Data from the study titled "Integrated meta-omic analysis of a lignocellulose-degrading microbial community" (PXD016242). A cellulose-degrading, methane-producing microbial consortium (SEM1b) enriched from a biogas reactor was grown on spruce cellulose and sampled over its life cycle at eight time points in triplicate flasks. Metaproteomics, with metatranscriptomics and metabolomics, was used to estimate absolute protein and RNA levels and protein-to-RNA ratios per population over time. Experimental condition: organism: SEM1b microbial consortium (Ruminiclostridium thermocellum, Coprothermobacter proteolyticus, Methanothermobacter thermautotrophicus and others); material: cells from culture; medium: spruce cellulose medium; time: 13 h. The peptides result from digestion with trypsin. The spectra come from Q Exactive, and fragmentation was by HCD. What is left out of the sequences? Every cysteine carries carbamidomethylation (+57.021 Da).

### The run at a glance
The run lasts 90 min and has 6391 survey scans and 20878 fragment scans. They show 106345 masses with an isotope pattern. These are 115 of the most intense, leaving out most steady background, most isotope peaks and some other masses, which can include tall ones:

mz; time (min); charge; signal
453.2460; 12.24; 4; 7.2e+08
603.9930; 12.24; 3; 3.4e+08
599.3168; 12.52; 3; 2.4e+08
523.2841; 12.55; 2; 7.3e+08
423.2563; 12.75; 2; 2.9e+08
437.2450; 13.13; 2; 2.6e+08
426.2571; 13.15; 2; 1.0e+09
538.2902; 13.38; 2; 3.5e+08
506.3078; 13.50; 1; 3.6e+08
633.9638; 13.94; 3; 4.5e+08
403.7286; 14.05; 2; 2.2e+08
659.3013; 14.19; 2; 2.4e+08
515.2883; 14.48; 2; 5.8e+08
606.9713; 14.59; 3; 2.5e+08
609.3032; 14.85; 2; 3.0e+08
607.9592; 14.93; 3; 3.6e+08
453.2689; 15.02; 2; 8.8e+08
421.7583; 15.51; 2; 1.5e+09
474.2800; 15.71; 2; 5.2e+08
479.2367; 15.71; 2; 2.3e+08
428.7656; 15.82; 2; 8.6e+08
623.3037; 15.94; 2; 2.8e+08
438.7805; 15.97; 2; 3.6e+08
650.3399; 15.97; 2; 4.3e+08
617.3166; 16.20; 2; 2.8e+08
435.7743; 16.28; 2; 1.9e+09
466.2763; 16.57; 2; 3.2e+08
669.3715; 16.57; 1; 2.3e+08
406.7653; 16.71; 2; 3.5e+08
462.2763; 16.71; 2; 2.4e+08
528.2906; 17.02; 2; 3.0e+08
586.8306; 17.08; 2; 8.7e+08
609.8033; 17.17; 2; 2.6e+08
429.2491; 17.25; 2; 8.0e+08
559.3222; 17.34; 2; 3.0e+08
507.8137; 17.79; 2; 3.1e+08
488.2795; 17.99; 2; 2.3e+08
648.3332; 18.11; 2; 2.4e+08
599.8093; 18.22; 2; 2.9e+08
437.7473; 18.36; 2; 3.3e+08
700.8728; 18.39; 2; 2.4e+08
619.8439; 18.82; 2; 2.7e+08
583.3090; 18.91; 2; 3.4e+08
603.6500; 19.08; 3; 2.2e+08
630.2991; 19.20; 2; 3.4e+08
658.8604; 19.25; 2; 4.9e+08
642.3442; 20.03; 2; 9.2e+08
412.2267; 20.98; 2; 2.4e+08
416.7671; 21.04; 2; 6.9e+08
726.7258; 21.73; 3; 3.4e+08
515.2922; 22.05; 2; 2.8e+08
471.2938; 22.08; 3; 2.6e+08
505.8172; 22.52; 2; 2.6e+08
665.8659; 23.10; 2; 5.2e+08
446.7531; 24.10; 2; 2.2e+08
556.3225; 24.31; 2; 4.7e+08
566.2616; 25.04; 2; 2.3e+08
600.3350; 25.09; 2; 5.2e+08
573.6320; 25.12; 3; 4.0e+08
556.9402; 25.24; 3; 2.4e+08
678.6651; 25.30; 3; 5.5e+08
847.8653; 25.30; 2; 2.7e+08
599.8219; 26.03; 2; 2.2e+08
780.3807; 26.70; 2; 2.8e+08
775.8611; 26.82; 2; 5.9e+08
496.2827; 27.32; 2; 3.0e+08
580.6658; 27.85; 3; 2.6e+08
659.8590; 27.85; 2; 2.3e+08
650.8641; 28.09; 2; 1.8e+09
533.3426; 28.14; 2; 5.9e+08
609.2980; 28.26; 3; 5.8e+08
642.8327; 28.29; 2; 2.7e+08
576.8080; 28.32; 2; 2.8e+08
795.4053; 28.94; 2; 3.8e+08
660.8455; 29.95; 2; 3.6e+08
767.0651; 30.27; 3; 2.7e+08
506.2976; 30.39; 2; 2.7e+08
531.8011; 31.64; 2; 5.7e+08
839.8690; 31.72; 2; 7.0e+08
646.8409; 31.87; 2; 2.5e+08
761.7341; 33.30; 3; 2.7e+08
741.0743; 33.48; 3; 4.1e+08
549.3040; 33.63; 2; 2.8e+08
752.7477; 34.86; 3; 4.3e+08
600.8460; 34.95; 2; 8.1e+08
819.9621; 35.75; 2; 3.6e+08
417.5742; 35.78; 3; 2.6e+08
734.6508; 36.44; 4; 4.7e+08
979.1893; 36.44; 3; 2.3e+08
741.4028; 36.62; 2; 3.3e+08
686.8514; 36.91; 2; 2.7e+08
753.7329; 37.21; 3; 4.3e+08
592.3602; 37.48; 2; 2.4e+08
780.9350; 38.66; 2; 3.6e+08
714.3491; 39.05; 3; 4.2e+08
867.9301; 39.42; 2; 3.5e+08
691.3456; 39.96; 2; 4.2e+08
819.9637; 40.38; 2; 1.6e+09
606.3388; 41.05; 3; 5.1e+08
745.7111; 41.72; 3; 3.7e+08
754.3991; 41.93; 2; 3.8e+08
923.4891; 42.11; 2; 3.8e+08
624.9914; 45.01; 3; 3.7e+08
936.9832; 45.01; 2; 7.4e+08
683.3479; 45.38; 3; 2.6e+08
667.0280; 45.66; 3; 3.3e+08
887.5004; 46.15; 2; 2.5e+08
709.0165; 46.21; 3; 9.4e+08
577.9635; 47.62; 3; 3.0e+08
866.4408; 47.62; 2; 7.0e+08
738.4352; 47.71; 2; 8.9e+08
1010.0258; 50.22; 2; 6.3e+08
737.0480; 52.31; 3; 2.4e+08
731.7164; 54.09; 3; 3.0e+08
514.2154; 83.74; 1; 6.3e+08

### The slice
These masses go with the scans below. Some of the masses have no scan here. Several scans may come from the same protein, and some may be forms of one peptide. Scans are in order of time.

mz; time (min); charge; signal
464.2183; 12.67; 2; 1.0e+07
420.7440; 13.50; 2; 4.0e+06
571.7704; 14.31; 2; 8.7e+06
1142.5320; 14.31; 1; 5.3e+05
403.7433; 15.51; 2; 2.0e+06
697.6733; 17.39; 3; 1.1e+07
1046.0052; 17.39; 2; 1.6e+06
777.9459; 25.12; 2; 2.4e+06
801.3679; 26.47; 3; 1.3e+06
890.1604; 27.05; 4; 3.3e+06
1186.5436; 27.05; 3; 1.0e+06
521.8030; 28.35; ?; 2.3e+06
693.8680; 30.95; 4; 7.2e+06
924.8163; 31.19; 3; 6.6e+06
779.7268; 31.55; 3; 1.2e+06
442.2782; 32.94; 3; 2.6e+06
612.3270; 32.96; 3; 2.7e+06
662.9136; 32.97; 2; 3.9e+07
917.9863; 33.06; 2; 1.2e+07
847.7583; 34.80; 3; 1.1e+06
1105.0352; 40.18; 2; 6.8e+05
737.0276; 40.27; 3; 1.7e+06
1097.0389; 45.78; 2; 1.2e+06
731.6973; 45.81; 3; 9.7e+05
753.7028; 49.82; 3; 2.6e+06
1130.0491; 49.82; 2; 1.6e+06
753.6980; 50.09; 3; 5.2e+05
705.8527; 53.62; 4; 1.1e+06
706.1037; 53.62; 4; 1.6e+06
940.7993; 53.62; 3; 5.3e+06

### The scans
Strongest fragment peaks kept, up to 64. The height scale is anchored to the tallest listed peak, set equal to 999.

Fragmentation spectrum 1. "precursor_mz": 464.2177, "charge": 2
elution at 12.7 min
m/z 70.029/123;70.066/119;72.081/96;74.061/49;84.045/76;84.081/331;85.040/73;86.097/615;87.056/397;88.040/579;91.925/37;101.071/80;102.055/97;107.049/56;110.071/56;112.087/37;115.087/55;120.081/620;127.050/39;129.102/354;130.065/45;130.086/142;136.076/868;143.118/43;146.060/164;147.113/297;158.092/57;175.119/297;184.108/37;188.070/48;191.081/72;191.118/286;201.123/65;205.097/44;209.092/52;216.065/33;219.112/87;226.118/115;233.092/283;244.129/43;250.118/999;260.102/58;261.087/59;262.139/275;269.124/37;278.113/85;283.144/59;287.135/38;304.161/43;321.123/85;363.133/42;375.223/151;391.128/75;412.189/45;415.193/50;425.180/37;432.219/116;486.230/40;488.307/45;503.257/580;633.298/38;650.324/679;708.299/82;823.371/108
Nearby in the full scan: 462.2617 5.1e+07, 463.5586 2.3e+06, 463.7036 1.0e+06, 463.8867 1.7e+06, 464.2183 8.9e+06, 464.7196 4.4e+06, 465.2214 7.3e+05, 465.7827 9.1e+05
Proposed peptide: NYFAQER
Confidence in the match: 99%
From: Glycine reductase complex component B subunit gamma (Selenoprotein PB gamma) (COPRO5265_0224, B5Y746, Coprothermobacter proteolyticus)
What each peak is:
ion	m/z
a2	250.118
immonium Y	136.076
y5	650.324
immonium F	120.081
y4	503.257
a1	87.056
y1	175.119
internal FA-CO	191.118
y3	432.219
immonium E	102.055
internal FA	219.112
b2	278.113
immonium Q	101.071
immonium E-H2O	84.045
b2-NH3	261.087
b2-H2O	260.102
y1-NH3	158.092
y3-NH3	415.193
y2	304.161
y4-NH3	486.230
y5-NH3	633.298
y2-NH3	287.135
b3	425.180
immonium R-NH3	112.087

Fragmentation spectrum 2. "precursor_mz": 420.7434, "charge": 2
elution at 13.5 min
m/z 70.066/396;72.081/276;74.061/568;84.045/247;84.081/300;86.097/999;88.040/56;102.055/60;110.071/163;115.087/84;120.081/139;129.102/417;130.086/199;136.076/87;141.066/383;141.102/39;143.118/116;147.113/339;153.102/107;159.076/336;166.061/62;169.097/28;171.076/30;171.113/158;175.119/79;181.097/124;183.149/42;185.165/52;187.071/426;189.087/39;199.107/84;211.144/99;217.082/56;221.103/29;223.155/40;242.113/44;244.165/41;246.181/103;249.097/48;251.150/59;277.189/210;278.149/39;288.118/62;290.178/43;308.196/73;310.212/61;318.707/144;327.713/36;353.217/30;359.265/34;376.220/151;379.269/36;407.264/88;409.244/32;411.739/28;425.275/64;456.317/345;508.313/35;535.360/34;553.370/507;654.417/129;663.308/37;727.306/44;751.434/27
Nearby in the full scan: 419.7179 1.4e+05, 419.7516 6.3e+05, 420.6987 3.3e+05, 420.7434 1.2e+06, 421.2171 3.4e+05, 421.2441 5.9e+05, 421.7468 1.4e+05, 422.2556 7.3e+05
Proposed peptide: ADTPPLVK
Confidence in the match: 99%
From: Glycine reductase complex component B subunit gamma (Selenoprotein PB gamma) (COPRO5265_0224, B5Y746, Coprothermobacter proteolyticus)
What each peak is:
ion	m/z
immonium L/I	86.097
immonium T	74.061
y5	553.370
b2	187.071
y1-H2O	129.102
immonium P	70.066
y4	456.317
y1	147.113
a2	159.076
immonium K-NH3	84.081
immonium V	72.081
y5++	277.189
y1-NH3	130.086
internal TP-CO	171.113
y7-H2O++	376.220
y6-H2O++	318.707
y6	654.417
internal TP-H2O	181.097
y2	246.181
internal PL	211.144
internal PPLV	407.264
internal TP	199.107
internal PPL	308.196
b3	288.118
internal PLV	310.212
internal DT	217.082
immonium D	88.040
internal PL-CO	183.149
internal DT-CO	189.087
y6++	327.713
y3	359.265
internal TPPL	409.244
p-H2O++	411.739
y7-H2O	751.434

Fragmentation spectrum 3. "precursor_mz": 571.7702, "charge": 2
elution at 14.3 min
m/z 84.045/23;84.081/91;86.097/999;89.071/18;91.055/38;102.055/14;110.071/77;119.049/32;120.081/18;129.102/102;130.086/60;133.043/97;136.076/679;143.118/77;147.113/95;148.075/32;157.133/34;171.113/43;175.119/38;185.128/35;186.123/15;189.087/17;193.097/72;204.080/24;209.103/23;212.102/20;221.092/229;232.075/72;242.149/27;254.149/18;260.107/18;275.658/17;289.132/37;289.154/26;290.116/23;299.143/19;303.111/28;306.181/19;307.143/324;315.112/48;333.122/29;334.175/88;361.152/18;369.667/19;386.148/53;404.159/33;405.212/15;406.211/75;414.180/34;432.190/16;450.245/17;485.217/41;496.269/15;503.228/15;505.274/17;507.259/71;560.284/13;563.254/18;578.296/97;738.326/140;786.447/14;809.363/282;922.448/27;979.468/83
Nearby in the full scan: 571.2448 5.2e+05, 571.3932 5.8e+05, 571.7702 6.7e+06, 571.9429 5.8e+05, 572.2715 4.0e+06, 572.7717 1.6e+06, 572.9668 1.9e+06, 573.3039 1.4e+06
Proposed peptide: YGIACATVCK
Confidence in the match: 99%
From: Glycine reductase complex component B subunit gamma (Selenoprotein PB gamma) (COPRO5265_0224, B5Y746, Coprothermobacter proteolyticus)
What each peak is:
ion	m/z
immonium L/I	86.097
immonium Y	136.076
y2	307.143
y7	809.363
b2	221.092
y6	738.326
y1-H2O	129.102
immonium C(cam)	133.043
y5	578.296
y1	147.113
immonium K-NH3	84.081
b3	334.175
y9	979.468
internal GI-CO	143.118
y3	406.211
internal AC	232.075
a2	193.097
y4	507.259
y1-NH3	130.086
internal CAT-H2O	315.112
internal GI	171.113
y2-H2O	289.132
internal IA	185.128
internal IA-CO	157.133
internal ACAT	404.159
internal CAT	333.122
internal ACA	303.111
internal GIA	242.149
y8	922.448
internal AC-CO	204.080
y2-NH3	290.116
a3	306.181
y6++	369.667
internal VC	260.107
p-NH3++	563.254
y6-NH3++	361.152
internal CATV	432.190
b4	405.212
y5-H2O	560.284

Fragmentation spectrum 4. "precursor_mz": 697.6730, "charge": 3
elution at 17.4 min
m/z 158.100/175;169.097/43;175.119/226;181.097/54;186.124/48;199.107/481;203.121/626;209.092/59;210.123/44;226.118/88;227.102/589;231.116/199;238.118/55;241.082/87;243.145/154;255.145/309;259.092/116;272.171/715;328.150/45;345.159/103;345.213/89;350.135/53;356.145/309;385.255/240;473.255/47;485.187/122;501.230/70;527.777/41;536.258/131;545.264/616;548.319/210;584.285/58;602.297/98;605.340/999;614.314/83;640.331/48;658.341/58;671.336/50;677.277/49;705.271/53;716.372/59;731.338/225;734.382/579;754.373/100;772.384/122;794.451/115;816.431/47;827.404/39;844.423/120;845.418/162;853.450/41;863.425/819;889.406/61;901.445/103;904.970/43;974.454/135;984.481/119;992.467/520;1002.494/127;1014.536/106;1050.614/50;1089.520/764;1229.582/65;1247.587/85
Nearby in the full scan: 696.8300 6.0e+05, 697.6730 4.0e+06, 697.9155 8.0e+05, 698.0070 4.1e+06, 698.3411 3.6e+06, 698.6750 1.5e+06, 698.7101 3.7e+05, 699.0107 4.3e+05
Proposed peptide: MVNKEEIGTPEEEGYIPR
Confidence in the match: 99%
From: Glycine reductase complex component B subunit gamma (Selenoprotein PB gamma) (COPRO5265_0224, B5Y746, Coprothermobacter proteolyticus)
What each peak is:
ion	m/z
y5	605.340
y7	863.425
y9	1089.520
y2	272.171
a2	203.121
y9++	545.264
internal PE	227.102
y6	734.382
y8	992.467
internal TP	199.107
y2-NH3	255.145
internal PEE	356.145
y3	385.255
y1	175.119
b6	731.338
y4	548.319
b2	231.116
y7-H2O	845.418
internal NK	243.145
y8-H2O	974.454
y9-H2O++	536.258
b9	1002.494
internal PEEE	485.187
b7	844.423
b9-H2O	984.481
internal EE	259.092
b3	345.159
b8	901.445
b5	602.297
internal EE-H2O	241.082
y11	1247.587
internal NKEE	501.230
y11-H2O	1229.582
y6-H2O	716.372
internal PE-H2O	209.092
b5-H2O	584.285
internal TP-H2O	181.097
internal EGY	350.135
internal PEEEGY	705.271
b4	473.255
a7	816.431
internal TPE	328.150

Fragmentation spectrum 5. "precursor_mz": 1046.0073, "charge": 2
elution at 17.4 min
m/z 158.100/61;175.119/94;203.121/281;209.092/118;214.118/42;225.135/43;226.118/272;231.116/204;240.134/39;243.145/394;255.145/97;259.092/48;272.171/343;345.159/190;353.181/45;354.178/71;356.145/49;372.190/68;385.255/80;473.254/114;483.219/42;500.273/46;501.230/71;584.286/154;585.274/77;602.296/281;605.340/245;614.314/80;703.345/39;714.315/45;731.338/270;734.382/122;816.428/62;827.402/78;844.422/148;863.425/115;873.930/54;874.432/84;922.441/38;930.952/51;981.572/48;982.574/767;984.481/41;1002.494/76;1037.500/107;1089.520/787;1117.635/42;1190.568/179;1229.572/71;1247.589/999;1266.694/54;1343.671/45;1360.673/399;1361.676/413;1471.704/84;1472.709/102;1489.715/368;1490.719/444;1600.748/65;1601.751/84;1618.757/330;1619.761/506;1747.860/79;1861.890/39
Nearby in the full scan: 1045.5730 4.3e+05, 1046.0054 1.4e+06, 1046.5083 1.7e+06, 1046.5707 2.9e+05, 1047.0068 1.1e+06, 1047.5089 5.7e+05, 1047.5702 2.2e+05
Same neutral mass as scan 4, in a different charge state and at about the same time. Recurring here: that scan's y1, y2, y3, y5, y6, y7, y9 and y11.
Proposed peptide: MVNKEEIGTPEEEGYIPR
Confidence in the match: 99%
From: Glycine reductase complex component B subunit gamma (Selenoprotein PB gamma) (COPRO5265_0224, B5Y746, Coprothermobacter proteolyticus)
What each peak is:
ion	m/z
y11	1247.589
y9	1089.520
y14 13C	1619.761
y13 13C	1490.719
y12 13C	1361.676
y12	1360.673
internal NK	243.145
y13	1489.715
y2	272.171
y14	1618.757
a2	203.121
b5	602.296
b6	731.338
y5	605.340
b2	231.116
b3	345.159
y10	1190.568
b5-H2O	584.286
b7	844.422
y6	734.382
y7	863.425
b4	473.254
p-NH3++	1037.500
y13-H2O 13C	1472.709
y2-NH3	255.145
y1	175.119
y15++ 13C	874.432
y14-H2O 13C	1601.751
y13-H2O	1471.704
y3	385.255
b7-NH3	827.402
b5-NH3	585.274
b9	1002.494
internal NKE-H2O	354.178
y11-H2O	1229.572
internal NKEE	501.230
internal NKE	372.190
y14-H2O	1600.748
a7	816.428
y15++	873.930
y16++	930.952
internal PEE	356.145
internal EE	259.092
internal KEEI	500.273
b6-NH3	714.315
internal VN	214.118
b9-H2O	984.481
a6	703.345
y16-NH3++	922.441

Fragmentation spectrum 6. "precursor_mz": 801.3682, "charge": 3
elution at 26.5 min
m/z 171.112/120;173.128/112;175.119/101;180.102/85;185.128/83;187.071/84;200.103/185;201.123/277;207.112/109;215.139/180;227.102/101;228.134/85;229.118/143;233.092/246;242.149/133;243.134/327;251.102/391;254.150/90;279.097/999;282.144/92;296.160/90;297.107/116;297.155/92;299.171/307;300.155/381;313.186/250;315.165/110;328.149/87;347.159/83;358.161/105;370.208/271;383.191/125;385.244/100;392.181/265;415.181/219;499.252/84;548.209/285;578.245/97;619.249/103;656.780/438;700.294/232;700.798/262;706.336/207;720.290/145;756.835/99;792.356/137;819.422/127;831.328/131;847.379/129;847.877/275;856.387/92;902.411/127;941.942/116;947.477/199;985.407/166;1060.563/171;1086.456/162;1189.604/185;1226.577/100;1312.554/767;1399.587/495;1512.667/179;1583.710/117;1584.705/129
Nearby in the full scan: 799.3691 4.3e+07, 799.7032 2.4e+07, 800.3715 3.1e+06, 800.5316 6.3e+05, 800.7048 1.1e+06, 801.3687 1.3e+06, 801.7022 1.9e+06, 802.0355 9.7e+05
Proposed peptide: YDLEGIQALSPETHQTAHGGYD
Confidence in the match: 99%
From: Glycine reductase complex component B subunit gamma (Selenoprotein PB gamma) (COPRO5265_0224, B5Y746, Coprothermobacter proteolyticus)
What each peak is:
ion	m/z
b2	279.097
y12	1312.554
y13	1399.587
y12++	656.780
a2	251.102
internal LEG	300.155
internal LE	243.134
internal GIQ	299.171
y5	548.209
internal LS	201.123
y16-NH3++	847.877
internal GIQA	370.208
b3	392.181
y13++ 13C	700.798
internal IQA	313.186
y13++	700.294
internal DLEG	415.181
internal QA	200.103
internal LE-CO	215.139
y14	1512.667
y9	985.407
y10	1086.456
y7	720.290
internal DL	229.118
y15++	792.356
internal IQ	242.149
y8-NH3	831.328
y16-H2O++	847.379
y15 13C	1584.705
internal GI	171.112
y15	1583.710
y2	297.107
internal LS-CO	173.128
internal DLE	358.161
y6	619.249
internal PE	227.102
y14++	756.835
b5	578.245
y16++	856.387
internal LEG-H2O	282.144
internal PET	328.149
internal EG	187.071
internal AL	185.128

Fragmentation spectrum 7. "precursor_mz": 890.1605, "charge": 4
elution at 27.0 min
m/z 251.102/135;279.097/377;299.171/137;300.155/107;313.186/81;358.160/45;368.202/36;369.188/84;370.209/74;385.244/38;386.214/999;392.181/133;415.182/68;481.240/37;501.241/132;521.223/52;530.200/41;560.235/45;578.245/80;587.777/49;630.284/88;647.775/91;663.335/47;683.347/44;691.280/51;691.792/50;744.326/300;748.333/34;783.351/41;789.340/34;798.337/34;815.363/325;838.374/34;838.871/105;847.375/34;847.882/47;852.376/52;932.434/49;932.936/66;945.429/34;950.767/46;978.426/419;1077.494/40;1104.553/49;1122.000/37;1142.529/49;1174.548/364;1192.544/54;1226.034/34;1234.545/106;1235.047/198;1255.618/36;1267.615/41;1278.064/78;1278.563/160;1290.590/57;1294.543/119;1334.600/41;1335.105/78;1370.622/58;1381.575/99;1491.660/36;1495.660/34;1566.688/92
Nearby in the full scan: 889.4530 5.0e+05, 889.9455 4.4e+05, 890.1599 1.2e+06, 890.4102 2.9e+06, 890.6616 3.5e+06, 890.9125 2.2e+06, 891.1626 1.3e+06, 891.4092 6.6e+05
Against scan 6, the neutral mass is about 1155.53 Da heavier. Recurring here: scan 6's b2, b3 and b5. Shifted by that mass, divided by the ion's charge: scan 6's y12++ to 1234.545 (y22++ here), y13++ to 1278.064 (y23++ here), y14++ to 1334.600 (y24++ here).
Proposed peptide: YDLEGIQALSPETHQTAHGGYDPVYANEDPNR
Confidence in the match: 99%
From: Glycine reductase complex component B subunit gamma (Selenoprotein PB gamma) (COPRO5265_0224, B5Y746, Coprothermobacter proteolyticus)
What each peak is:
ion	m/z
y3	386.214
y8	978.426
b2	279.097
y10	1174.548
y7	815.363
y6	744.326
y22++ 13C	1235.047
y23++ 13C	1278.563
internal GIQ	299.171
a2	251.102
b3	392.181
y4	501.241
internal LEG	300.155
y22++	1234.545
y14	1566.688
y5	630.284
y3-NH3	369.188
internal IQA	313.186
b5	578.245
y24++ 13C	1335.105
y23++	1278.064
internal GIQA	370.209
internal DLEG	415.182
b24++	1290.590
b22++	1192.544
y15++	852.376
b4	521.223
y10++	587.777
internal DLE	358.160
b5-H2O	560.235
y24++	1334.600
y9	1077.494
y3-H2O	368.202
y13-H2O	1491.660
y22-NH3++	1226.034
y7-NH3	798.337

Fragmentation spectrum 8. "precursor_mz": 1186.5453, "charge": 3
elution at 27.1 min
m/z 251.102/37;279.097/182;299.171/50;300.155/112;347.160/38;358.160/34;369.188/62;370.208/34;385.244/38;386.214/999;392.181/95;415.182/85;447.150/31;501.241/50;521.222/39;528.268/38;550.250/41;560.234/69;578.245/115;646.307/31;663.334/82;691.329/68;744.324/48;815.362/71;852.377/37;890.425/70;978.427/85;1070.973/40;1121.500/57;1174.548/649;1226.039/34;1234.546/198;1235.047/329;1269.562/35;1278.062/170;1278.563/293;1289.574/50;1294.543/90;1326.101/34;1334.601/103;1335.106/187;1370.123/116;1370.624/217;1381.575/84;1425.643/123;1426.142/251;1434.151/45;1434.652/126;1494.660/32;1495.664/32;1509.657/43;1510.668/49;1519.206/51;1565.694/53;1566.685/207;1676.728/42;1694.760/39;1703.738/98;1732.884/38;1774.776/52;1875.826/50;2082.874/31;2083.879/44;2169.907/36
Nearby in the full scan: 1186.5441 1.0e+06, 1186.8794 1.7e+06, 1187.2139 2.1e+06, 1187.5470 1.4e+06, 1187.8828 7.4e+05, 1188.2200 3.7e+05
The same neutral mass as scan 7, in a different charge state and at about the same time. Shared peaks include that scan's y7, y8, y10, y14, y15++, y22++, y23++ and y24++.
Proposed peptide: YDLEGIQALSPETHQTAHGGYDPVYANEDPNR
Confidence in the match: 99%
From: Glycine reductase complex component B subunit gamma (Selenoprotein PB gamma) (COPRO5265_0224, B5Y746, Coprothermobacter proteolyticus)
What each peak is:
ion	m/z
y3	386.214
y10	1174.548
y22++ 13C	1235.047
y23++ 13C	1278.563
y26-NH3++ 13C	1426.142
y25++ 13C	1370.624
y14	1566.685
y22++	1234.546
y24++ 13C	1335.106
b2	279.097
y23++	1278.062
y26++ 13C	1434.652
y26-NH3++	1425.643
y25++	1370.123
b5	578.245
internal LEG	300.155
y24++	1334.601
y15	1703.738
b3	392.181
internal DLEG	415.182
y8	978.427
a6	663.334
y7	815.362
b8	890.425
b5-H2O	560.234
b6	691.329
y3-NH3	369.188
y20++	1121.500
y16	1774.776
y28++	1519.206
y17	1875.826
y4	501.241
internal GIQ	299.171
y11	1289.574
y13 13C	1510.668
y6	744.324
y26++	1434.151
y13	1509.657
a5	550.250
y19++	1070.973
b4	521.222
y15++	852.377
a2	251.102
internal DLE	358.160
y22-NH3++	1226.039
internal GIQA	370.208
y24-NH3++	1326.101

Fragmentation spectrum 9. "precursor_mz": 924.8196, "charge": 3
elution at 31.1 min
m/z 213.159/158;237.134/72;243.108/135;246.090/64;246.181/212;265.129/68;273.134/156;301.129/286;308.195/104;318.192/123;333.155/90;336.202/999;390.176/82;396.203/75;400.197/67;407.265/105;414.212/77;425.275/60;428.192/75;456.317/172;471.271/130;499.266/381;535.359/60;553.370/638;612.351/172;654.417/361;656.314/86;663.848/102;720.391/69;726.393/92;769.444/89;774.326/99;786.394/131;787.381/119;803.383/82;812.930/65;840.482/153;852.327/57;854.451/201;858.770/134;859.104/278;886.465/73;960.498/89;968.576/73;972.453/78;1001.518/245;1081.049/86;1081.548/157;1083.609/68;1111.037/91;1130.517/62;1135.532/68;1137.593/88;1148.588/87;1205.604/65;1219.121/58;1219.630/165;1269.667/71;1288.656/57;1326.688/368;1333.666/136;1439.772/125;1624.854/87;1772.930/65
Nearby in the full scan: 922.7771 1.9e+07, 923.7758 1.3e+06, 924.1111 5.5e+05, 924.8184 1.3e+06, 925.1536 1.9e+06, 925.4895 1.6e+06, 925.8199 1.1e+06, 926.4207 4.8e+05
Against scan 2, this peptide measures about 1931.96 Da heavier. Shared peaks include that scan's y2, y4, y5 and y6.
Proposed peptide: VVHYINQFFGQIGGEDKADTPPLVK
Confidence in the match: 99%
From: Glycine reductase complex component B subunit gamma (Selenoprotein PB gamma) (COPRO5265_0224, B5Y746, Coprothermobacter proteolyticus)
What each peak is:
ion	m/z
b3	336.202
y5	553.370
b4	499.266
y13	1326.688
y6	654.417
internal HY	301.129
y23+++ 13C	859.104
b8	1001.518
y2	246.181
b7	854.451
y4	456.317
b5	612.351
y22++ 13C	1219.630
internal LV	213.159
y20++ 13C	1081.548
internal HY-CO	273.134
y8	840.482
b11	1333.666
internal NQ	243.108
y23+++	858.770
a4	471.271
y14	1439.772
b3-H2O	318.192
internal PPLV	407.265
internal PPL	308.195
y13++	663.848
b6	726.393
internal FGQ	333.155
y7	769.444
y21++	1137.593
b9	1148.588
y16	1624.854
y20++	1081.049
internal NQF	390.176
internal HYI	414.212
y17++	886.465
y9	968.576
internal VH	237.134
y12	1269.667
y14++	720.391
y10	1083.609
internal VHY	400.197
y16++	812.930
b10	1205.604
y22++	1219.121

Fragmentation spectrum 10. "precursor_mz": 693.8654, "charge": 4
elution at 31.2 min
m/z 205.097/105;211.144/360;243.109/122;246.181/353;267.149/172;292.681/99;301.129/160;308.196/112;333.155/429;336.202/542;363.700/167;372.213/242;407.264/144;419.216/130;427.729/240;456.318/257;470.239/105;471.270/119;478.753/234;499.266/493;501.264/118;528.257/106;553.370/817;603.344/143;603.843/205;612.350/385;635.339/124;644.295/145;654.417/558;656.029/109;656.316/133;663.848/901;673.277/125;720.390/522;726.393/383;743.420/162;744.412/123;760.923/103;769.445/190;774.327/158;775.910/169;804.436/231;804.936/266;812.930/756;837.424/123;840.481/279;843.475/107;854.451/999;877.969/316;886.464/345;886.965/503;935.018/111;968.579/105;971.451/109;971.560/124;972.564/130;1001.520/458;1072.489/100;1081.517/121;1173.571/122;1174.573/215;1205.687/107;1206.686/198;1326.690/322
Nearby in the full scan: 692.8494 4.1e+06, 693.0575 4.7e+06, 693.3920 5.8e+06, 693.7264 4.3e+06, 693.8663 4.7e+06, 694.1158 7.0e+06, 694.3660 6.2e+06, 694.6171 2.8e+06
The same neutral mass as scan 9, in a different charge state and at about the same time. Shared peaks include that scan's y7, y8, y9, y13, y13++, y14++, y16++ and y17++.
Proposed peptide: VVHYINQFFGQIGGEDKADTPPLVK
Confidence in the match: 99%
From: Glycine reductase complex component B subunit gamma (Selenoprotein PB gamma) (COPRO5265_0224, B5Y746, Coprothermobacter proteolyticus)
What each peak is:
ion	m/z
b7	854.451
y13++	663.848
y5	553.370
y16++	812.930
y6	654.417
b3	336.202
y14++	720.390
y17++ 13C	886.965
b4	499.266
b8	1001.520
internal FGQ	333.155
b5	612.350
b6	726.393
internal PL	211.144
y2	246.181
y17++	886.464
y13	1326.690
y8	840.481
y4	456.318
b7++	427.729
y7	769.445
y15-NH3++	775.910
b6++	363.700
internal HY	301.129
internal PPLV	407.264
b7-NH3++	419.216
y12++	635.339
b7-NH3	837.424
internal NQ	243.109
a4	471.270
b8++	501.264
internal PPL	308.196
internal HYIN	528.257
y9	968.579
internal FG	205.097

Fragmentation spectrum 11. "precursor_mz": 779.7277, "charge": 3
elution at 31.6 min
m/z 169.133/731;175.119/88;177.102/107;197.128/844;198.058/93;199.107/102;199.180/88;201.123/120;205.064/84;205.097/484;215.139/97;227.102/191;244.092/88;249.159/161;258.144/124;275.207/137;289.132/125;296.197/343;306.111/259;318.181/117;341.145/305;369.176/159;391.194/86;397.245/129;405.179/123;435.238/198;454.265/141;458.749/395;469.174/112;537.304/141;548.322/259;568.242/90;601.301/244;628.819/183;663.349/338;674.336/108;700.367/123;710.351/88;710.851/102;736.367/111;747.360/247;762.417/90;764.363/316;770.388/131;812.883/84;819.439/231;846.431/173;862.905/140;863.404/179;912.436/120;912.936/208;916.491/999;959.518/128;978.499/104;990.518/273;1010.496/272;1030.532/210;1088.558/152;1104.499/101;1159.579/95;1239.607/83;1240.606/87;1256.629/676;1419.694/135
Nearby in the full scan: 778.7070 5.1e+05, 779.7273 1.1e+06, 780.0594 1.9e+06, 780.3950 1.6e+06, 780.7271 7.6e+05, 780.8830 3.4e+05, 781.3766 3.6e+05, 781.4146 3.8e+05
Proposed peptide: FGIPVVTGM(+15.99)YPENPGVDLCKK
Confidence in the match: 99%
From: Glycine reductase complex component B subunit gamma (Selenoprotein PB gamma) (COPRO5265_0224, B5Y746, Coprothermobacter proteolyticus)
What each peak is:
ion	m/z
y8	916.491
internal PV	197.128
internal PV-CO	169.133
y11	1256.629
b2	205.097
y8++	458.749
internal PVV	296.197
y5	663.349
internal PEN	341.145
y18++	1010.496
internal TGM(+15.99)	306.111
y4	548.322
internal PVVTGM(+15.99)	601.301
y7	819.439
y9	1030.532
y16++ 13C	912.936
y3	435.238
internal PE	227.102
y11++	628.819
y15++ 13C	863.404
internal PGVD	369.176
internal PVVTG	454.265
y15++	862.905
y2	275.207
y12	1419.694
internal PVVT	397.245
internal CK	289.132
internal VTG	258.144
internal VTGM(+15.99)	405.179
internal VT	201.123
y16++	912.436
b3	318.181
internal TGM(+15.99)Y	469.174
a2	177.102
y18-CH4SO++	978.499
internal PE-CO	199.107
y12++ 13C	710.851
y10	1159.579
y6	762.417
internal EN	244.092
y12++	710.351
y11-NH3 13C	1240.606
internal GM(+15.99)	205.064
y11-NH3	1239.607

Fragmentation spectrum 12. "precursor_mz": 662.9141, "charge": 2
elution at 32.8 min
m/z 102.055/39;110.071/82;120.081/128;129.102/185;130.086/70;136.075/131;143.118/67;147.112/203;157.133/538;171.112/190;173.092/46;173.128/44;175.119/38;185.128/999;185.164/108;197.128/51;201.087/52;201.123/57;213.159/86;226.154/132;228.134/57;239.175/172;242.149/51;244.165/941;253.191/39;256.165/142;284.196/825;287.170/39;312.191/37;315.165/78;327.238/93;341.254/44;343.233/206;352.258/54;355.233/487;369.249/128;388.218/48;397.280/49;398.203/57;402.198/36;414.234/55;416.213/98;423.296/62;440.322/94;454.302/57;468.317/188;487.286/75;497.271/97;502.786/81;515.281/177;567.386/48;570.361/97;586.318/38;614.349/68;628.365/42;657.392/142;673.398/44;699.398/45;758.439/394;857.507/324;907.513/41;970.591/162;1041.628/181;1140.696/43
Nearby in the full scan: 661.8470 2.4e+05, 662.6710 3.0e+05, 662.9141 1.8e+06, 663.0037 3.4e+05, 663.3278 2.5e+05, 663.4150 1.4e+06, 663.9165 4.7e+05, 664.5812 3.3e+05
Proposed peptide: ALVALVTSGGIVPK
Confidence in the match: 99%
From: Glycine reductase complex component B subunit gamma (Selenoprotein PB gamma) (COPRO5265_0224, B5Y746, Coprothermobacter proteolyticus)
What each peak is:
ion	m/z
b2	185.128
y2	244.165
b3	284.196
a2	157.133
b4	355.233
y8	758.439
y9	857.507
y3	343.233
y1	147.112
internal VA	171.112
b5	468.317
y1-H2O	129.102
y11	1041.628
y10	970.591
y7	657.392
y2-H2O	226.154
internal LV-CO	185.164
y6	570.361
a5	440.322
a4	327.238
internal LV	213.159
internal SGGI	315.165
y1-NH3	130.086
internal VA-CO	143.118
internal VT	201.123
internal GGI	228.134
internal VP	197.128
internal LVAL	397.280
b6	567.386
internal VT-CO	173.128
y12	1140.696

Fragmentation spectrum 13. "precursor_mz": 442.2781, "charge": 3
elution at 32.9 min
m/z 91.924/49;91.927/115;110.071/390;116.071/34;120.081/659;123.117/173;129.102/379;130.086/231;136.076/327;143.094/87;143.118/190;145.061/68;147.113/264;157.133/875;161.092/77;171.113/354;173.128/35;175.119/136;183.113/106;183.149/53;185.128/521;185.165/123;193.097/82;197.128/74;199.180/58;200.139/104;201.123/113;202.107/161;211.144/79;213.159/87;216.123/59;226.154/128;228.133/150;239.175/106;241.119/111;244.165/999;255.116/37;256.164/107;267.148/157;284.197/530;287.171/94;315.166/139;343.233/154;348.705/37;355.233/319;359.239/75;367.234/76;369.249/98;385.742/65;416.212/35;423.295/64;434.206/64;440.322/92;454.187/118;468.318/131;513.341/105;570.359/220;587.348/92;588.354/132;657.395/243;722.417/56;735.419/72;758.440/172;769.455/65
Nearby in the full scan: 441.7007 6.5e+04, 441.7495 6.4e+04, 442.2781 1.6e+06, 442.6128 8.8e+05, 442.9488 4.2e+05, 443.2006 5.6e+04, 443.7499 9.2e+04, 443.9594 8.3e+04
Same neutral mass as scan 12, at another charge and at about the same time. Shared peaks include scan 12's b4, b5, y1, y2, y3, y6, y7 and y8.
Proposed peptide: ALVALVTSGGIVPK
Confidence in the match: 99%
From: Glycine reductase complex component B subunit gamma (Selenoprotein PB gamma) (COPRO5265_0224, B5Y746, Coprothermobacter proteolyticus)
What each peak is:
ion	m/z
y2	244.165
a2	157.133
b3	284.197
b2	185.128
y1-H2O	129.102
internal VA	171.113
b4	355.233
y1	147.113
y7	657.395
y1-NH3	130.086
y6	570.359
internal VA-CO	143.118
y8	758.440
y3	343.233
internal GGI	228.133
internal SGGI	315.166
b5	468.318
y2-H2O	226.154
internal LV-CO	185.165
internal VT	201.123
internal VT-H2O	183.113
y5	513.341
a5	440.322
internal LV	213.159
internal GIVP	367.234
internal VP	197.128
internal SG	145.061
internal VT-CO	173.128

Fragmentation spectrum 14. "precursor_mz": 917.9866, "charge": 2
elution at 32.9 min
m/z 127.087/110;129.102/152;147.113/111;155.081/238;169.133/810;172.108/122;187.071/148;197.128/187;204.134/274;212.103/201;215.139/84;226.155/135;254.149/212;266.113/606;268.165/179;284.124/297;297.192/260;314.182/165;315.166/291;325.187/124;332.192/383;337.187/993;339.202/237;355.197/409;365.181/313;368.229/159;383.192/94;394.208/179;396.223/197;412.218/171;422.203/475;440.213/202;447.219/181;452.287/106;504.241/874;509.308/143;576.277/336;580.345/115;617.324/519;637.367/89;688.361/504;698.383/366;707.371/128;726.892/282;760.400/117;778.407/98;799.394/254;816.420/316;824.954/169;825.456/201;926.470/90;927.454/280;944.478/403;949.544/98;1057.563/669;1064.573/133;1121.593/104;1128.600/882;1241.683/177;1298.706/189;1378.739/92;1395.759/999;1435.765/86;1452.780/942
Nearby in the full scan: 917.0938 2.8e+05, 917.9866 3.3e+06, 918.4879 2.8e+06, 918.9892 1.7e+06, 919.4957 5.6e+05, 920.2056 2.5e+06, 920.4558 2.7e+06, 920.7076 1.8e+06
Proposed peptide: EGPVGPGLALQQALGDQGK
Confidence in the match: 99%
From: Glycine reductase complex component B subunit gamma (Selenoprotein PB gamma) (COPRO5265_0224, B5Y746, Coprothermobacter proteolyticus)
What each peak is:
ion	m/z
y14	1395.759
y15	1452.780
y11	1128.600
y5	504.241
internal PV-CO	169.133
y10	1057.563
b3-H2O	266.113
y6	617.324
y7	688.361
b5-H2O	422.203
a4	355.197
y9	944.478
y3	332.192
y14++	698.383
b7-H2O	576.277
y8	816.420
b4-H2O	365.181
b3	284.124
y3-NH3	315.166
y15++	726.892
y9-NH3	927.454
y2	204.134
y8-NH3	799.394
internal GP	155.081
internal PGLA	339.202
internal GPV	254.149
b5	440.213
internal GPG	212.103
y17++ 13C	825.456
y13	1298.706
internal PV	197.128
y4	447.219
internal PGL	268.165
y12	1241.683
a5	412.218
y17++	824.954
y3-H2O	314.182
y1-H2O	129.102
b2	187.071
b8	707.371
internal GPGL	325.187
b9-H2O	760.400
internal PGLALQ	580.345
y1	147.113
internal GP-CO	127.087
internal PGLAL	452.287
b9	778.407
b4	383.192
y14-NH3	1378.739
y9-H2O	926.470
y15-NH3	1435.765

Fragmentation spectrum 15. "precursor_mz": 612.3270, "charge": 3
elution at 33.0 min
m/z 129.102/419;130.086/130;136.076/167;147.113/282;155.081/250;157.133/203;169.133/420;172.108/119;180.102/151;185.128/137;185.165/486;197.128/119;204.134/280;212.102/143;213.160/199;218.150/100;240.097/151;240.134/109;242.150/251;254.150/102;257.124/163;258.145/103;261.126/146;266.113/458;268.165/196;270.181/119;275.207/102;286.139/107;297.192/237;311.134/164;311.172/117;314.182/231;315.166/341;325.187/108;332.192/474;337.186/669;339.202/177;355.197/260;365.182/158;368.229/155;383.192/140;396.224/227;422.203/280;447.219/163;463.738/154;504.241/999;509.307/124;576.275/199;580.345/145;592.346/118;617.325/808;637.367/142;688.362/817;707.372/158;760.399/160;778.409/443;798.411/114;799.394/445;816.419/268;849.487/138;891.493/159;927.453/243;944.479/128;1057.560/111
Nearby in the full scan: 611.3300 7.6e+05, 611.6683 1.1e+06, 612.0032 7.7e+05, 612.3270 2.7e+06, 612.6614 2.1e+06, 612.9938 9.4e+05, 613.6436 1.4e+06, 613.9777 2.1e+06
The same neutral mass as scan 14, at another charge and at about the same time. Recurring here: scan 14's y3, y4, y5, y6, y7, y8, y9 and y10.
Proposed peptide: EGPVGPGLALQQALGDQGK
Confidence in the match: 99%
From: Glycine reductase complex component B subunit gamma (Selenoprotein PB gamma) (COPRO5265_0224, B5Y746, Coprothermobacter proteolyticus)
What each peak is:
ion	m/z
y5	504.241
y7	688.362
y6	617.325
y3	332.192
b3-H2O	266.113
y8-NH3	799.394
b9	778.409
internal PV-CO	169.133
y1-H2O	129.102
y3-NH3	315.166
y1	147.113
y2	204.134
b5-H2O	422.203
y8	816.419
a4	355.197
internal LQ	242.150
internal GP	155.081
y9-NH3	927.453
y3-H2O	314.182
internal LA-CO	157.133
b7-H2O	576.275
internal PGL	268.165
internal PGLA	339.202
internal QQ	257.124
y4	447.219
b9-H2O	760.399
b10	891.493
b8	707.372
b4-H2O	365.182
y9-H2O++	463.738
internal PGLALQ	580.345
internal GPG	212.102
b4	383.192
internal LA	185.128
y1-NH3	130.086
y9	944.479
internal PV	197.128
internal GPVG	311.172
y8-H2O	798.411
y10	1057.560
internal GPGL	325.187
internal LGD	286.139
internal GPV	254.150

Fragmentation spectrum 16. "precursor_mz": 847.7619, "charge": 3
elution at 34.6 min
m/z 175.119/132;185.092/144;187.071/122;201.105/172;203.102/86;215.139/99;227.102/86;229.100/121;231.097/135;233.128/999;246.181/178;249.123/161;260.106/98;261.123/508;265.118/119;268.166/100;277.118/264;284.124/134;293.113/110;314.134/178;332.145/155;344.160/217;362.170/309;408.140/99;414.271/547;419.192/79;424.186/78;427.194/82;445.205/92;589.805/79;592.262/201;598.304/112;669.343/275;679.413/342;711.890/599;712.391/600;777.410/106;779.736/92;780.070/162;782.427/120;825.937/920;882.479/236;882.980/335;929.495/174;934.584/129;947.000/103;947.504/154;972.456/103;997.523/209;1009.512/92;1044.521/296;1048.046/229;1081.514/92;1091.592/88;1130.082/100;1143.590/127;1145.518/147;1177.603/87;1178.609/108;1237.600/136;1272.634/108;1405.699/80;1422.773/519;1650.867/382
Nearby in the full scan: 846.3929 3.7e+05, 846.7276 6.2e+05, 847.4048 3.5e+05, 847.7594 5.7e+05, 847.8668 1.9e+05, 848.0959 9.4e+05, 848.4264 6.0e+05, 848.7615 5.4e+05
Proposed peptide: GEPYTTELPMPEFDRVPPAPAVK
Confidence in the match: 99%
From: Glycine reductase complex component B subunit gamma (Selenoprotein PB gamma) (COPRO5265_0224, B5Y746, Coprothermobacter proteolyticus)
What each peak is:
ion	m/z
y15++	825.937
y13++ 13C	712.391
y13++	711.890
y4	414.271
y13	1422.773
y15	1650.867
y7	679.413
y16++ 13C	882.980
internal PYT	362.170
y16++	882.479
y19++	1048.046
internal PYT-H2O	344.160
y18++	997.523
internal PYTTE	592.262
y2	246.181
internal TTE-H2O	314.134
internal TTE	332.145
y17++ 13C	947.504
b3	284.124
y9	934.584
b2	187.071
y14++	777.410
y17++	947.000
internal PAV	268.166

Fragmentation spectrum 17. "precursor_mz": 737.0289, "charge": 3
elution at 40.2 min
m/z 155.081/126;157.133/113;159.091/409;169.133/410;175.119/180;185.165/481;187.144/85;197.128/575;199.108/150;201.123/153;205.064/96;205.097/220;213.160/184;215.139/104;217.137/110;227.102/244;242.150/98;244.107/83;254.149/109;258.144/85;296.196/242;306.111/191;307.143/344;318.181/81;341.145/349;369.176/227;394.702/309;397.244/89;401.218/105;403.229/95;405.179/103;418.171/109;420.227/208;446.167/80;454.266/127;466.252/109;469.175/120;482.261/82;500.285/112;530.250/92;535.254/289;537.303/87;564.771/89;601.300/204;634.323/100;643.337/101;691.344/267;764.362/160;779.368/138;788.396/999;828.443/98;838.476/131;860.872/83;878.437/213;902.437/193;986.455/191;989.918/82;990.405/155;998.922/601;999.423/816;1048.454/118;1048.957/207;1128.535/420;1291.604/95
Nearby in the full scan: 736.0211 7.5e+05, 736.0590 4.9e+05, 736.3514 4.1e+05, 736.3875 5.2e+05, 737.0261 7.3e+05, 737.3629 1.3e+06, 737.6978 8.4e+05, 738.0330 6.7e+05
Relative to scan 11, the neutral mass is about 128.10 Da lighter. Recurring here: scan 11's b2 and b3. Shifted by that mass: that scan's y3 to 307.143 (y2 here), y4 to 420.227 (y3 here), y5 to 535.254 (y4 here), y6 to 634.323 (y5 here), y7 to 691.344 (y6 here).
Proposed peptide: FGIPVVTGM(+15.99)YPENPGVDLCK
Confidence in the match: 99%
From: Glycine reductase complex component B subunit gamma (Selenoprotein PB gamma) (COPRO5265_0224, B5Y746, Coprothermobacter proteolyticus)
What each peak is:
ion	m/z
y7	788.396
y10	1128.535
internal PEN	341.145
y2	307.143
y7++	394.702
y4	535.254
y6	691.344
internal PVV	296.196
internal PGVD	369.176
b2	205.097
y3	420.227
internal PVVTGM(+15.99)	601.300
y8	902.437
internal TGM(+15.99)	306.111
internal PVVTG	454.266
internal TGM(+15.99)Y	469.175
internal PGV	254.149
internal VTGM(+15.99)	405.179
y5	634.323
y11	1291.604
y10++	564.771
internal PVVT	397.244
internal VTG	258.144
internal PGVDL	482.261
b3	318.181

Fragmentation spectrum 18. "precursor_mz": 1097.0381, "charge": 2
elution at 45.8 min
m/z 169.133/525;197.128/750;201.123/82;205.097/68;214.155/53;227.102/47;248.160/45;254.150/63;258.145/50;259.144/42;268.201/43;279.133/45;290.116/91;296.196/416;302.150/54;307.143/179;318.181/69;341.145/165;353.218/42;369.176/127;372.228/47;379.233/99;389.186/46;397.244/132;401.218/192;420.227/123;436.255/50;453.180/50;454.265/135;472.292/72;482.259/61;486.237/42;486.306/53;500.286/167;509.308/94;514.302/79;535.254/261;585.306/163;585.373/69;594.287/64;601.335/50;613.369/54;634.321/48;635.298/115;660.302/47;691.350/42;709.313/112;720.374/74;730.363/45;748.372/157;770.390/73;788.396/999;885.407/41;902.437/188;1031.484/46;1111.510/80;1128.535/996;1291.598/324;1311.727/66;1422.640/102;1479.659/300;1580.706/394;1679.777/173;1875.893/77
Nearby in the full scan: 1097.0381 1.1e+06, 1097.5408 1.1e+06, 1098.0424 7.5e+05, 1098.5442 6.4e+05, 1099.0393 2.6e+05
Against scan 17, the neutral mass is about 16.00 Da lighter. Recurring here: scan 17's y3, y4, y5, y6, y7, y8, y10 and y11.
Proposed peptide: FGIPVVTGMYPENPGVDLCK
Confidence in the match: 99%
From: Glycine reductase complex component B subunit gamma (Selenoprotein PB gamma) (COPRO5265_0224, B5Y746, Coprothermobacter proteolyticus)
What each peak is:
ion	m/z
y7	788.396
y10	1128.535
internal PV	197.128
internal PV-CO	169.133
internal PVV	296.196
y14	1580.706
y11	1291.598
y13	1479.659
y4	535.254
y8	902.437
y2	307.143
y15	1679.777
internal PEN	341.145
internal PVVTGM	585.306
internal PVVTG	454.265
internal PVVT	397.244
internal PGVD	369.176
y3	420.227
y12	1422.640
y2-NH3	290.116
internal VT	201.123
y10-NH3	1111.510
b5	514.302
y17	1875.893
y7-H2O	770.390
b3	318.181
a6	585.373
b2	205.097
internal PENPGV	594.287
internal PGV	254.150
internal PGVDL	482.259
b6	613.369
a5	486.306
internal VTG	258.145
internal TGMY	453.180
y5	634.321
internal PE	227.102
internal VTGM	389.186
y9	1031.484
y6	691.350
y8-NH3	885.407

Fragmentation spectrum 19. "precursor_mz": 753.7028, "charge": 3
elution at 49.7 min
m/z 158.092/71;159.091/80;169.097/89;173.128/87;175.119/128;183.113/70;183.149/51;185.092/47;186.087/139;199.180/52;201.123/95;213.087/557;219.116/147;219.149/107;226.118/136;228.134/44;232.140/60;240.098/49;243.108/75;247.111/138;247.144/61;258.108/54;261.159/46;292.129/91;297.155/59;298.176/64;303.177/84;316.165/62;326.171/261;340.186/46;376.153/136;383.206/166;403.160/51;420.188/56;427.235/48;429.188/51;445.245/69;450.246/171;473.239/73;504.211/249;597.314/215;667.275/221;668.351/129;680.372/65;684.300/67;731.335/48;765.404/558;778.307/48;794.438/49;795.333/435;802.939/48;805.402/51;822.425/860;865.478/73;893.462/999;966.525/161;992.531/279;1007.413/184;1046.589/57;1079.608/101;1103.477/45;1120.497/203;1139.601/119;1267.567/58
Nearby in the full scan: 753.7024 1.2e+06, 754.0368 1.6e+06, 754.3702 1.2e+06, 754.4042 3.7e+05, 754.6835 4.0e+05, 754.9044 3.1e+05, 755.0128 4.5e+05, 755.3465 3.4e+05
Proposed peptide: M(+15.99)VEQYQPDLFVAGPAFFAGR
Confidence in the match: 99%
From: Glycine reductase complex component B subunit gamma (Selenoprotein PB gamma) (COPRO5265_0224, B5Y746, Coprothermobacter proteolyticus)
What each peak is:
ion	m/z
y9	893.462
y8	822.425
y7	765.404
internal PD	213.087
b6	795.333
y10	992.531
internal PDL	326.171
b4	504.211
b5	667.275
y5	597.314
b9	1120.497
b8	1007.413
y4	450.246
y7++	383.206
a2	219.116
b2	247.111
b3	376.153
internal QP	226.118
y6	668.351
y1	175.119
y11	1139.601
internal FV-CO	219.149
internal QY	292.129
internal PA	169.097
y3	303.177
internal PDLF	473.239
y1-NH3	158.092
b2-CH4SO	183.113
internal PAF	316.165
internal FV	247.144
y2	232.140
internal AGPA	297.155
b10	1267.567
internal QYQ	420.188
internal EQ	258.108
y8-NH3	805.402
internal EQ-H2O	240.098
b6-NH3	778.307
b6-CH4SO	731.335
internal PD-CO	185.092
internal LF	261.159
b9-NH3	1103.477
internal VAG	228.134

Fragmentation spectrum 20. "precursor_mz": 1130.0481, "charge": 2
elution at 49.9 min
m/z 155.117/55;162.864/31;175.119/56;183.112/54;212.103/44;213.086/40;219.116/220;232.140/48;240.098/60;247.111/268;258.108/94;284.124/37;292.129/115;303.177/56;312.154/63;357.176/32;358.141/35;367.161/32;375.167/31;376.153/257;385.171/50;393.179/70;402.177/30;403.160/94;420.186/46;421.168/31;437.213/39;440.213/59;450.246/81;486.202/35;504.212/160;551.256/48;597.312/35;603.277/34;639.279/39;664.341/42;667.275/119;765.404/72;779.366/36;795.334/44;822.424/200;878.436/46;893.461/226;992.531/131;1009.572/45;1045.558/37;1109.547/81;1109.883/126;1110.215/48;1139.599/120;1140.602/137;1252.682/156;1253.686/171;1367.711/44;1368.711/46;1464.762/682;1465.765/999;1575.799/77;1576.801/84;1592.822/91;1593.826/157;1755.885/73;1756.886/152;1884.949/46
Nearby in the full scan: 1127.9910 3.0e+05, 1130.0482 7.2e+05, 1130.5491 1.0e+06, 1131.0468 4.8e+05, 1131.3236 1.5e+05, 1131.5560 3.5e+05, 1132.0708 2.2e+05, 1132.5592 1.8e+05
Same neutral mass as scan 19, in a different charge state and at about the same time. The peaks in common include scan 19's y3, y4, y5, y7, y8, y9, y10 and y11.
Proposed peptide: M(+15.99)VEQYQPDLFVAGPAFFAGR
Confidence in the match: 99%
From: Glycine reductase complex component B subunit gamma (Selenoprotein PB gamma) (COPRO5265_0224, B5Y746, Coprothermobacter proteolyticus)
What each peak is:
ion	m/z
y14 13C	1465.765
y14	1464.762
b2	247.111
b3	376.153
y9	893.461
a2	219.116
y8	822.424
y12 13C	1253.686
b4	504.212
y15 13C	1593.826
y12	1252.682
y16 13C	1756.886
y11 13C	1140.602
y10	992.531
y11	1139.599
b5	667.275
internal QY	292.129
internal EQY-H2O	403.160
internal EQ	258.108
y15	1592.822
y15-NH3 13C	1576.801
y4	450.246
y15-NH3	1575.799
y16	1755.885
y7	765.404
b3-CH4SO	312.154
internal EQ-H2O	240.098
b4-CH4SO	440.213
y1	175.119
y3	303.177
b2-CH4SO	183.112
y2	232.140
y13 13C	1368.711
internal QYQ	420.186
b6	795.334
y13	1367.711
internal PD	213.086
a5	639.279
b3-H2O	358.141
y5	597.312
b4-H2O	486.202
b5-CH4SO	603.277
internal VEQ	357.176
internal EQY	421.168

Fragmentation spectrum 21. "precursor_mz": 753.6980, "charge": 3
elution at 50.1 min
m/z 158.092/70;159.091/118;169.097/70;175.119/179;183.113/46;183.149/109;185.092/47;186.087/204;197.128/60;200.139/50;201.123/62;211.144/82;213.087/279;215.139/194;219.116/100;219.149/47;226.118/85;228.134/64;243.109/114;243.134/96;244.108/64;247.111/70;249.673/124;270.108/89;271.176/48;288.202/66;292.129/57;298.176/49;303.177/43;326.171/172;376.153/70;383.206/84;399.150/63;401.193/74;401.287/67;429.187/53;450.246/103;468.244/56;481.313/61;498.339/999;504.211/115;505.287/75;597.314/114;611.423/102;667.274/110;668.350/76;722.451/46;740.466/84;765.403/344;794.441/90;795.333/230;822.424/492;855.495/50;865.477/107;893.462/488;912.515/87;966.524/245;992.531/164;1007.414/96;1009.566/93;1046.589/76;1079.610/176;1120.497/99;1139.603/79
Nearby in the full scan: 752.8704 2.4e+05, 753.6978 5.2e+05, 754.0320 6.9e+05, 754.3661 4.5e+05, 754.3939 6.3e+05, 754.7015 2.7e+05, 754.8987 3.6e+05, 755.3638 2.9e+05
The same neutral mass as scan 20, in a different charge state and at about the same time. Recurring here: that scan's y3, y4, y5, y7, y8, y9, y10 and y11.
Proposed peptide: M(+15.99)VEQYQPDLFVAGPAFFAGR
Confidence in the match: 90%
From: Glycine reductase complex component B subunit gamma (Selenoprotein PB gamma) (COPRO5265_0224, B5Y746, Coprothermobacter proteolyticus)
What each peak is:
ion	m/z
y8	822.424
y9	893.462
y7	765.403
internal PD	213.087
b6	795.333
y1	175.119
internal PDL	326.171
y10	992.531
b4	504.211
y5	597.314
b5	667.274
y4	450.246
a2	219.116
b9	1120.497
b8	1007.414
internal QP	226.118
y7++	383.206
y11	1139.603
y6	668.350
b3	376.153
y1-NH3	158.092
internal PA	169.097
b2	247.111
internal VAG	228.134
internal QY	292.129
internal PD-CO	185.092
b2-CH4SO	183.113
y3	303.177

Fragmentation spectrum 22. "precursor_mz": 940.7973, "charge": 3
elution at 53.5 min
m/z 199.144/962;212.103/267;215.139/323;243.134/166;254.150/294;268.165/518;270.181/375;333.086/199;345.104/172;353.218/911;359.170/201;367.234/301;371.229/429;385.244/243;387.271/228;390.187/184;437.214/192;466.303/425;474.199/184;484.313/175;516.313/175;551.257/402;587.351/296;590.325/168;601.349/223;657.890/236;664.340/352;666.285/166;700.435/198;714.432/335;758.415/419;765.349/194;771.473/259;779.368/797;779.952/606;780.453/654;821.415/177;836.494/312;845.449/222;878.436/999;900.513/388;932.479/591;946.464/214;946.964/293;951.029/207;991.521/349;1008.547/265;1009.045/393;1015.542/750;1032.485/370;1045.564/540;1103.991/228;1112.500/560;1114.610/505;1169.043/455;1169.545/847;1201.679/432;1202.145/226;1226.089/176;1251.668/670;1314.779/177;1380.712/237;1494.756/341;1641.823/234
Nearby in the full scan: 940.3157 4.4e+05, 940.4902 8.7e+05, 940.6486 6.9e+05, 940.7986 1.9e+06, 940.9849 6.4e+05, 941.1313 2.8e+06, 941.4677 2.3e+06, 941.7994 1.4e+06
Proposed peptide: VVATIICGDSYFNEHVDEALAEVLR
Confidence in the match: 99%
From: Glycine reductase complex component B subunit gamma (Selenoprotein PB gamma) (COPRO5265_0224, B5Y746, Coprothermobacter proteolyticus)
What each peak is:
ion	m/z
b2	199.144
b4-H2O	353.218
y20++ 13C	1169.545
y9	1015.542
y11	1251.668
y19++	1112.500
y10	1114.610
y20++	1169.043
b4	371.229
b5-H2O	466.303
y8	900.513
b3	270.181
y18++	1032.485
y13	1494.756
internal TI	215.139
y5	587.351
y16++ 13C	946.964
y7	771.473
internal VATI	385.244
y12	1380.712
y14	1641.823
y19-NH3++	1103.991
y3	387.271
y16++	946.464
internal CGD	333.086
y6	700.435
y14++	821.415
b5	484.313
y4	516.313

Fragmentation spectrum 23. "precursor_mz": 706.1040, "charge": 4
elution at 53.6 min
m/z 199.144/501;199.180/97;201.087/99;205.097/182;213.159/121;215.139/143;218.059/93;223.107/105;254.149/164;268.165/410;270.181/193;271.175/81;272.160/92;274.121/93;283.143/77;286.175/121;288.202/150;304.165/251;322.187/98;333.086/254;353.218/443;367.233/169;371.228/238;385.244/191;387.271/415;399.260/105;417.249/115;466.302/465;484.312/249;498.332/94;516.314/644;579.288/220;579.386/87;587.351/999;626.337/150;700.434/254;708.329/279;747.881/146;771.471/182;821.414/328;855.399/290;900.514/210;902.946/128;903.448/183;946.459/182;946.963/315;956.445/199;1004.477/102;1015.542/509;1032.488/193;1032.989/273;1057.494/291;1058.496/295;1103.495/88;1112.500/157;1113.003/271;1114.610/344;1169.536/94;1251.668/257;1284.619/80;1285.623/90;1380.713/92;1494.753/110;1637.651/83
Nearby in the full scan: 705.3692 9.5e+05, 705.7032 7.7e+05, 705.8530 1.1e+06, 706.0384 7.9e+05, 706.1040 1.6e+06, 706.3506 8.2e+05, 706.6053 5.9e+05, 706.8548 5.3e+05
Proposed peptide: VVATIICGDSYFNEHVDEALAEVLR picked at isotope +1
Confidence in the match: 99%
From: Glycine reductase complex component B subunit gamma (Selenoprotein PB gamma) (COPRO5265_0224, B5Y746, Coprothermobacter proteolyticus)
What each peak is:
ion	m/z
y5	587.351
y4	516.314
y9	1015.542
b2	199.144
b5-H2O	466.302
b4-H2O	353.218
y3	387.271
internal ATI-H2O	268.165
y10	1114.610
y14++	821.414
y16++ 13C	946.963
y18++ 13C	1032.989
y19++ 13C	1113.003
y11	1251.668
y6	700.434
internal CGD	333.086
b5	484.312
b4	371.228
y8	900.514
b3	270.181
y18++	1032.488
internal VATI	385.244
y15++ 13C	903.448
y16++	946.459
y7	771.471
internal VAT-H2O	254.149
y19++	1112.500
y11++	626.337
y2	288.202
y13++	747.881
internal TI	215.139
y15++	902.946
internal VL	213.159
internal ATI	286.175
y13	1494.753
internal ATII	399.260
internal EA	201.087
internal IC	274.121
internal CG	218.059
y12	1380.713
internal VAT	272.160
y19-H2O++	1103.495
b6-H2O	579.386
y2-NH3	271.175

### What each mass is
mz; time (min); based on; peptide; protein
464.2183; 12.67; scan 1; NYFAQER; Glycine reductase complex component B subunit gamma (Selenoprotein PB gamma) (B5Y746)
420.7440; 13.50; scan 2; ADTPPLVK; Glycine reductase complex component B subunit gamma (Selenoprotein PB gamma) (B5Y746)
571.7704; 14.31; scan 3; YGIACATVCK; Glycine reductase complex component B subunit gamma (Selenoprotein PB gamma) (B5Y746)
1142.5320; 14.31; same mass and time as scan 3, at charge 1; YGIACATVCK; Glycine reductase complex component B subunit gamma (Selenoprotein PB gamma) (B5Y746)
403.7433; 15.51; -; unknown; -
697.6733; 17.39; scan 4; MVNKEEIGTPEEEGYIPR; Glycine reductase complex component B subunit gamma (Selenoprotein PB gamma) (B5Y746)
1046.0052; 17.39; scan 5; MVNKEEIGTPEEEGYIPR; Glycine reductase complex component B subunit gamma (Selenoprotein PB gamma) (B5Y746)
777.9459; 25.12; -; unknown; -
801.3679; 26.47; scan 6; YDLEGIQALSPETHQTAHGGYD; Glycine reductase complex component B subunit gamma (Selenoprotein PB gamma) (B5Y746)
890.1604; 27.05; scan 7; YDLEGIQALSPETHQTAHGGYDPVYANEDPNR; Glycine reductase complex component B subunit gamma (Selenoprotein PB gamma) (B5Y746)
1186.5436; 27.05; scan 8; YDLEGIQALSPETHQTAHGGYDPVYANEDPNR; Glycine reductase complex component B subunit gamma (Selenoprotein PB gamma) (B5Y746)
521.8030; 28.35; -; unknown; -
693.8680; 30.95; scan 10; VVHYINQFFGQIGGEDKADTPPLVK; Glycine reductase complex component B subunit gamma (Selenoprotein PB gamma) (B5Y746)
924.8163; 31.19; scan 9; VVHYINQFFGQIGGEDKADTPPLVK; Glycine reductase complex component B subunit gamma (Selenoprotein PB gamma) (B5Y746)
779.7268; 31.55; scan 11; FGIPVVTGM(+15.99)YPENPGVDLCKK; Glycine reductase complex component B subunit gamma (Selenoprotein PB gamma) (B5Y746)
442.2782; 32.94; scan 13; ALVALVTSGGIVPK; Glycine reductase complex component B subunit gamma (Selenoprotein PB gamma) (B5Y746)
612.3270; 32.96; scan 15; EGPVGPGLALQQALGDQGK; Glycine reductase complex component B subunit gamma (Selenoprotein PB gamma) (B5Y746)
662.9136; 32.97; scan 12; ALVALVTSGGIVPK; Glycine reductase complex component B subunit gamma (Selenoprotein PB gamma) (B5Y746)
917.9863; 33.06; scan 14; EGPVGPGLALQQALGDQGK; Glycine reductase complex component B subunit gamma (Selenoprotein PB gamma) (B5Y746)
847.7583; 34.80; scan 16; GEPYTTELPMPEFDRVPPAPAVK; Glycine reductase complex component B subunit gamma (Selenoprotein PB gamma) (B5Y746)
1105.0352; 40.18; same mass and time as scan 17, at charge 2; FGIPVVTGM(+15.99)YPENPGVDLCK; Glycine reductase complex component B subunit gamma (Selenoprotein PB gamma) (B5Y746)
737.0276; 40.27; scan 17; FGIPVVTGM(+15.99)YPENPGVDLCK; Glycine reductase complex component B subunit gamma (Selenoprotein PB gamma) (B5Y746)
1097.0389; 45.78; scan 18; FGIPVVTGMYPENPGVDLCK; Glycine reductase complex component B subunit gamma (Selenoprotein PB gamma) (B5Y746)
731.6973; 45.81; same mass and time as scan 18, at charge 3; FGIPVVTGMYPENPGVDLCK; Glycine reductase complex component B subunit gamma (Selenoprotein PB gamma) (B5Y746)
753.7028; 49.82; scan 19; M(+15.99)VEQYQPDLFVAGPAFFAGR; Glycine reductase complex component B subunit gamma (Selenoprotein PB gamma) (B5Y746)
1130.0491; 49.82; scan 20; M(+15.99)VEQYQPDLFVAGPAFFAGR; Glycine reductase complex component B subunit gamma (Selenoprotein PB gamma) (B5Y746)
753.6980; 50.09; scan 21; M(+15.99)VEQYQPDLFVAGPAFFAGR; Glycine reductase complex component B subunit gamma (Selenoprotein PB gamma) (B5Y746)
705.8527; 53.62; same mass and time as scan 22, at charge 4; VVATIICGDSYFNEHVDEALAEVLR; Glycine reductase complex component B subunit gamma (Selenoprotein PB gamma) (B5Y746)
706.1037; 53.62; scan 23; VVATIICGDSYFNEHVDEALAEVLR picked at isotope +1; Glycine reductase complex component B subunit gamma (Selenoprotein PB gamma) (B5Y746)
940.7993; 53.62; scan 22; VVATIICGDSYFNEHVDEALAEVLR; Glycine reductase complex component B subunit gamma (Selenoprotein PB gamma) (B5Y746)

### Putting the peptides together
- Scans 1, 2, 3, 4, 5, 6, 7, 8, 9, 10, 11, 12, 13, 14, 15, 16, 17, 18, 19, 20, 21, 22 and 23: 14 peptides of Glycine reductase complex component B subunit gamma (Selenoprotein PB gamma) (COPRO5265_0224, B5Y746, Coprothermobacter proteolyticus). These scans cover residues 4-102, 108-128, 156-173, 178-184, 199-221, 226-239 and 256-287 of its 435 residues.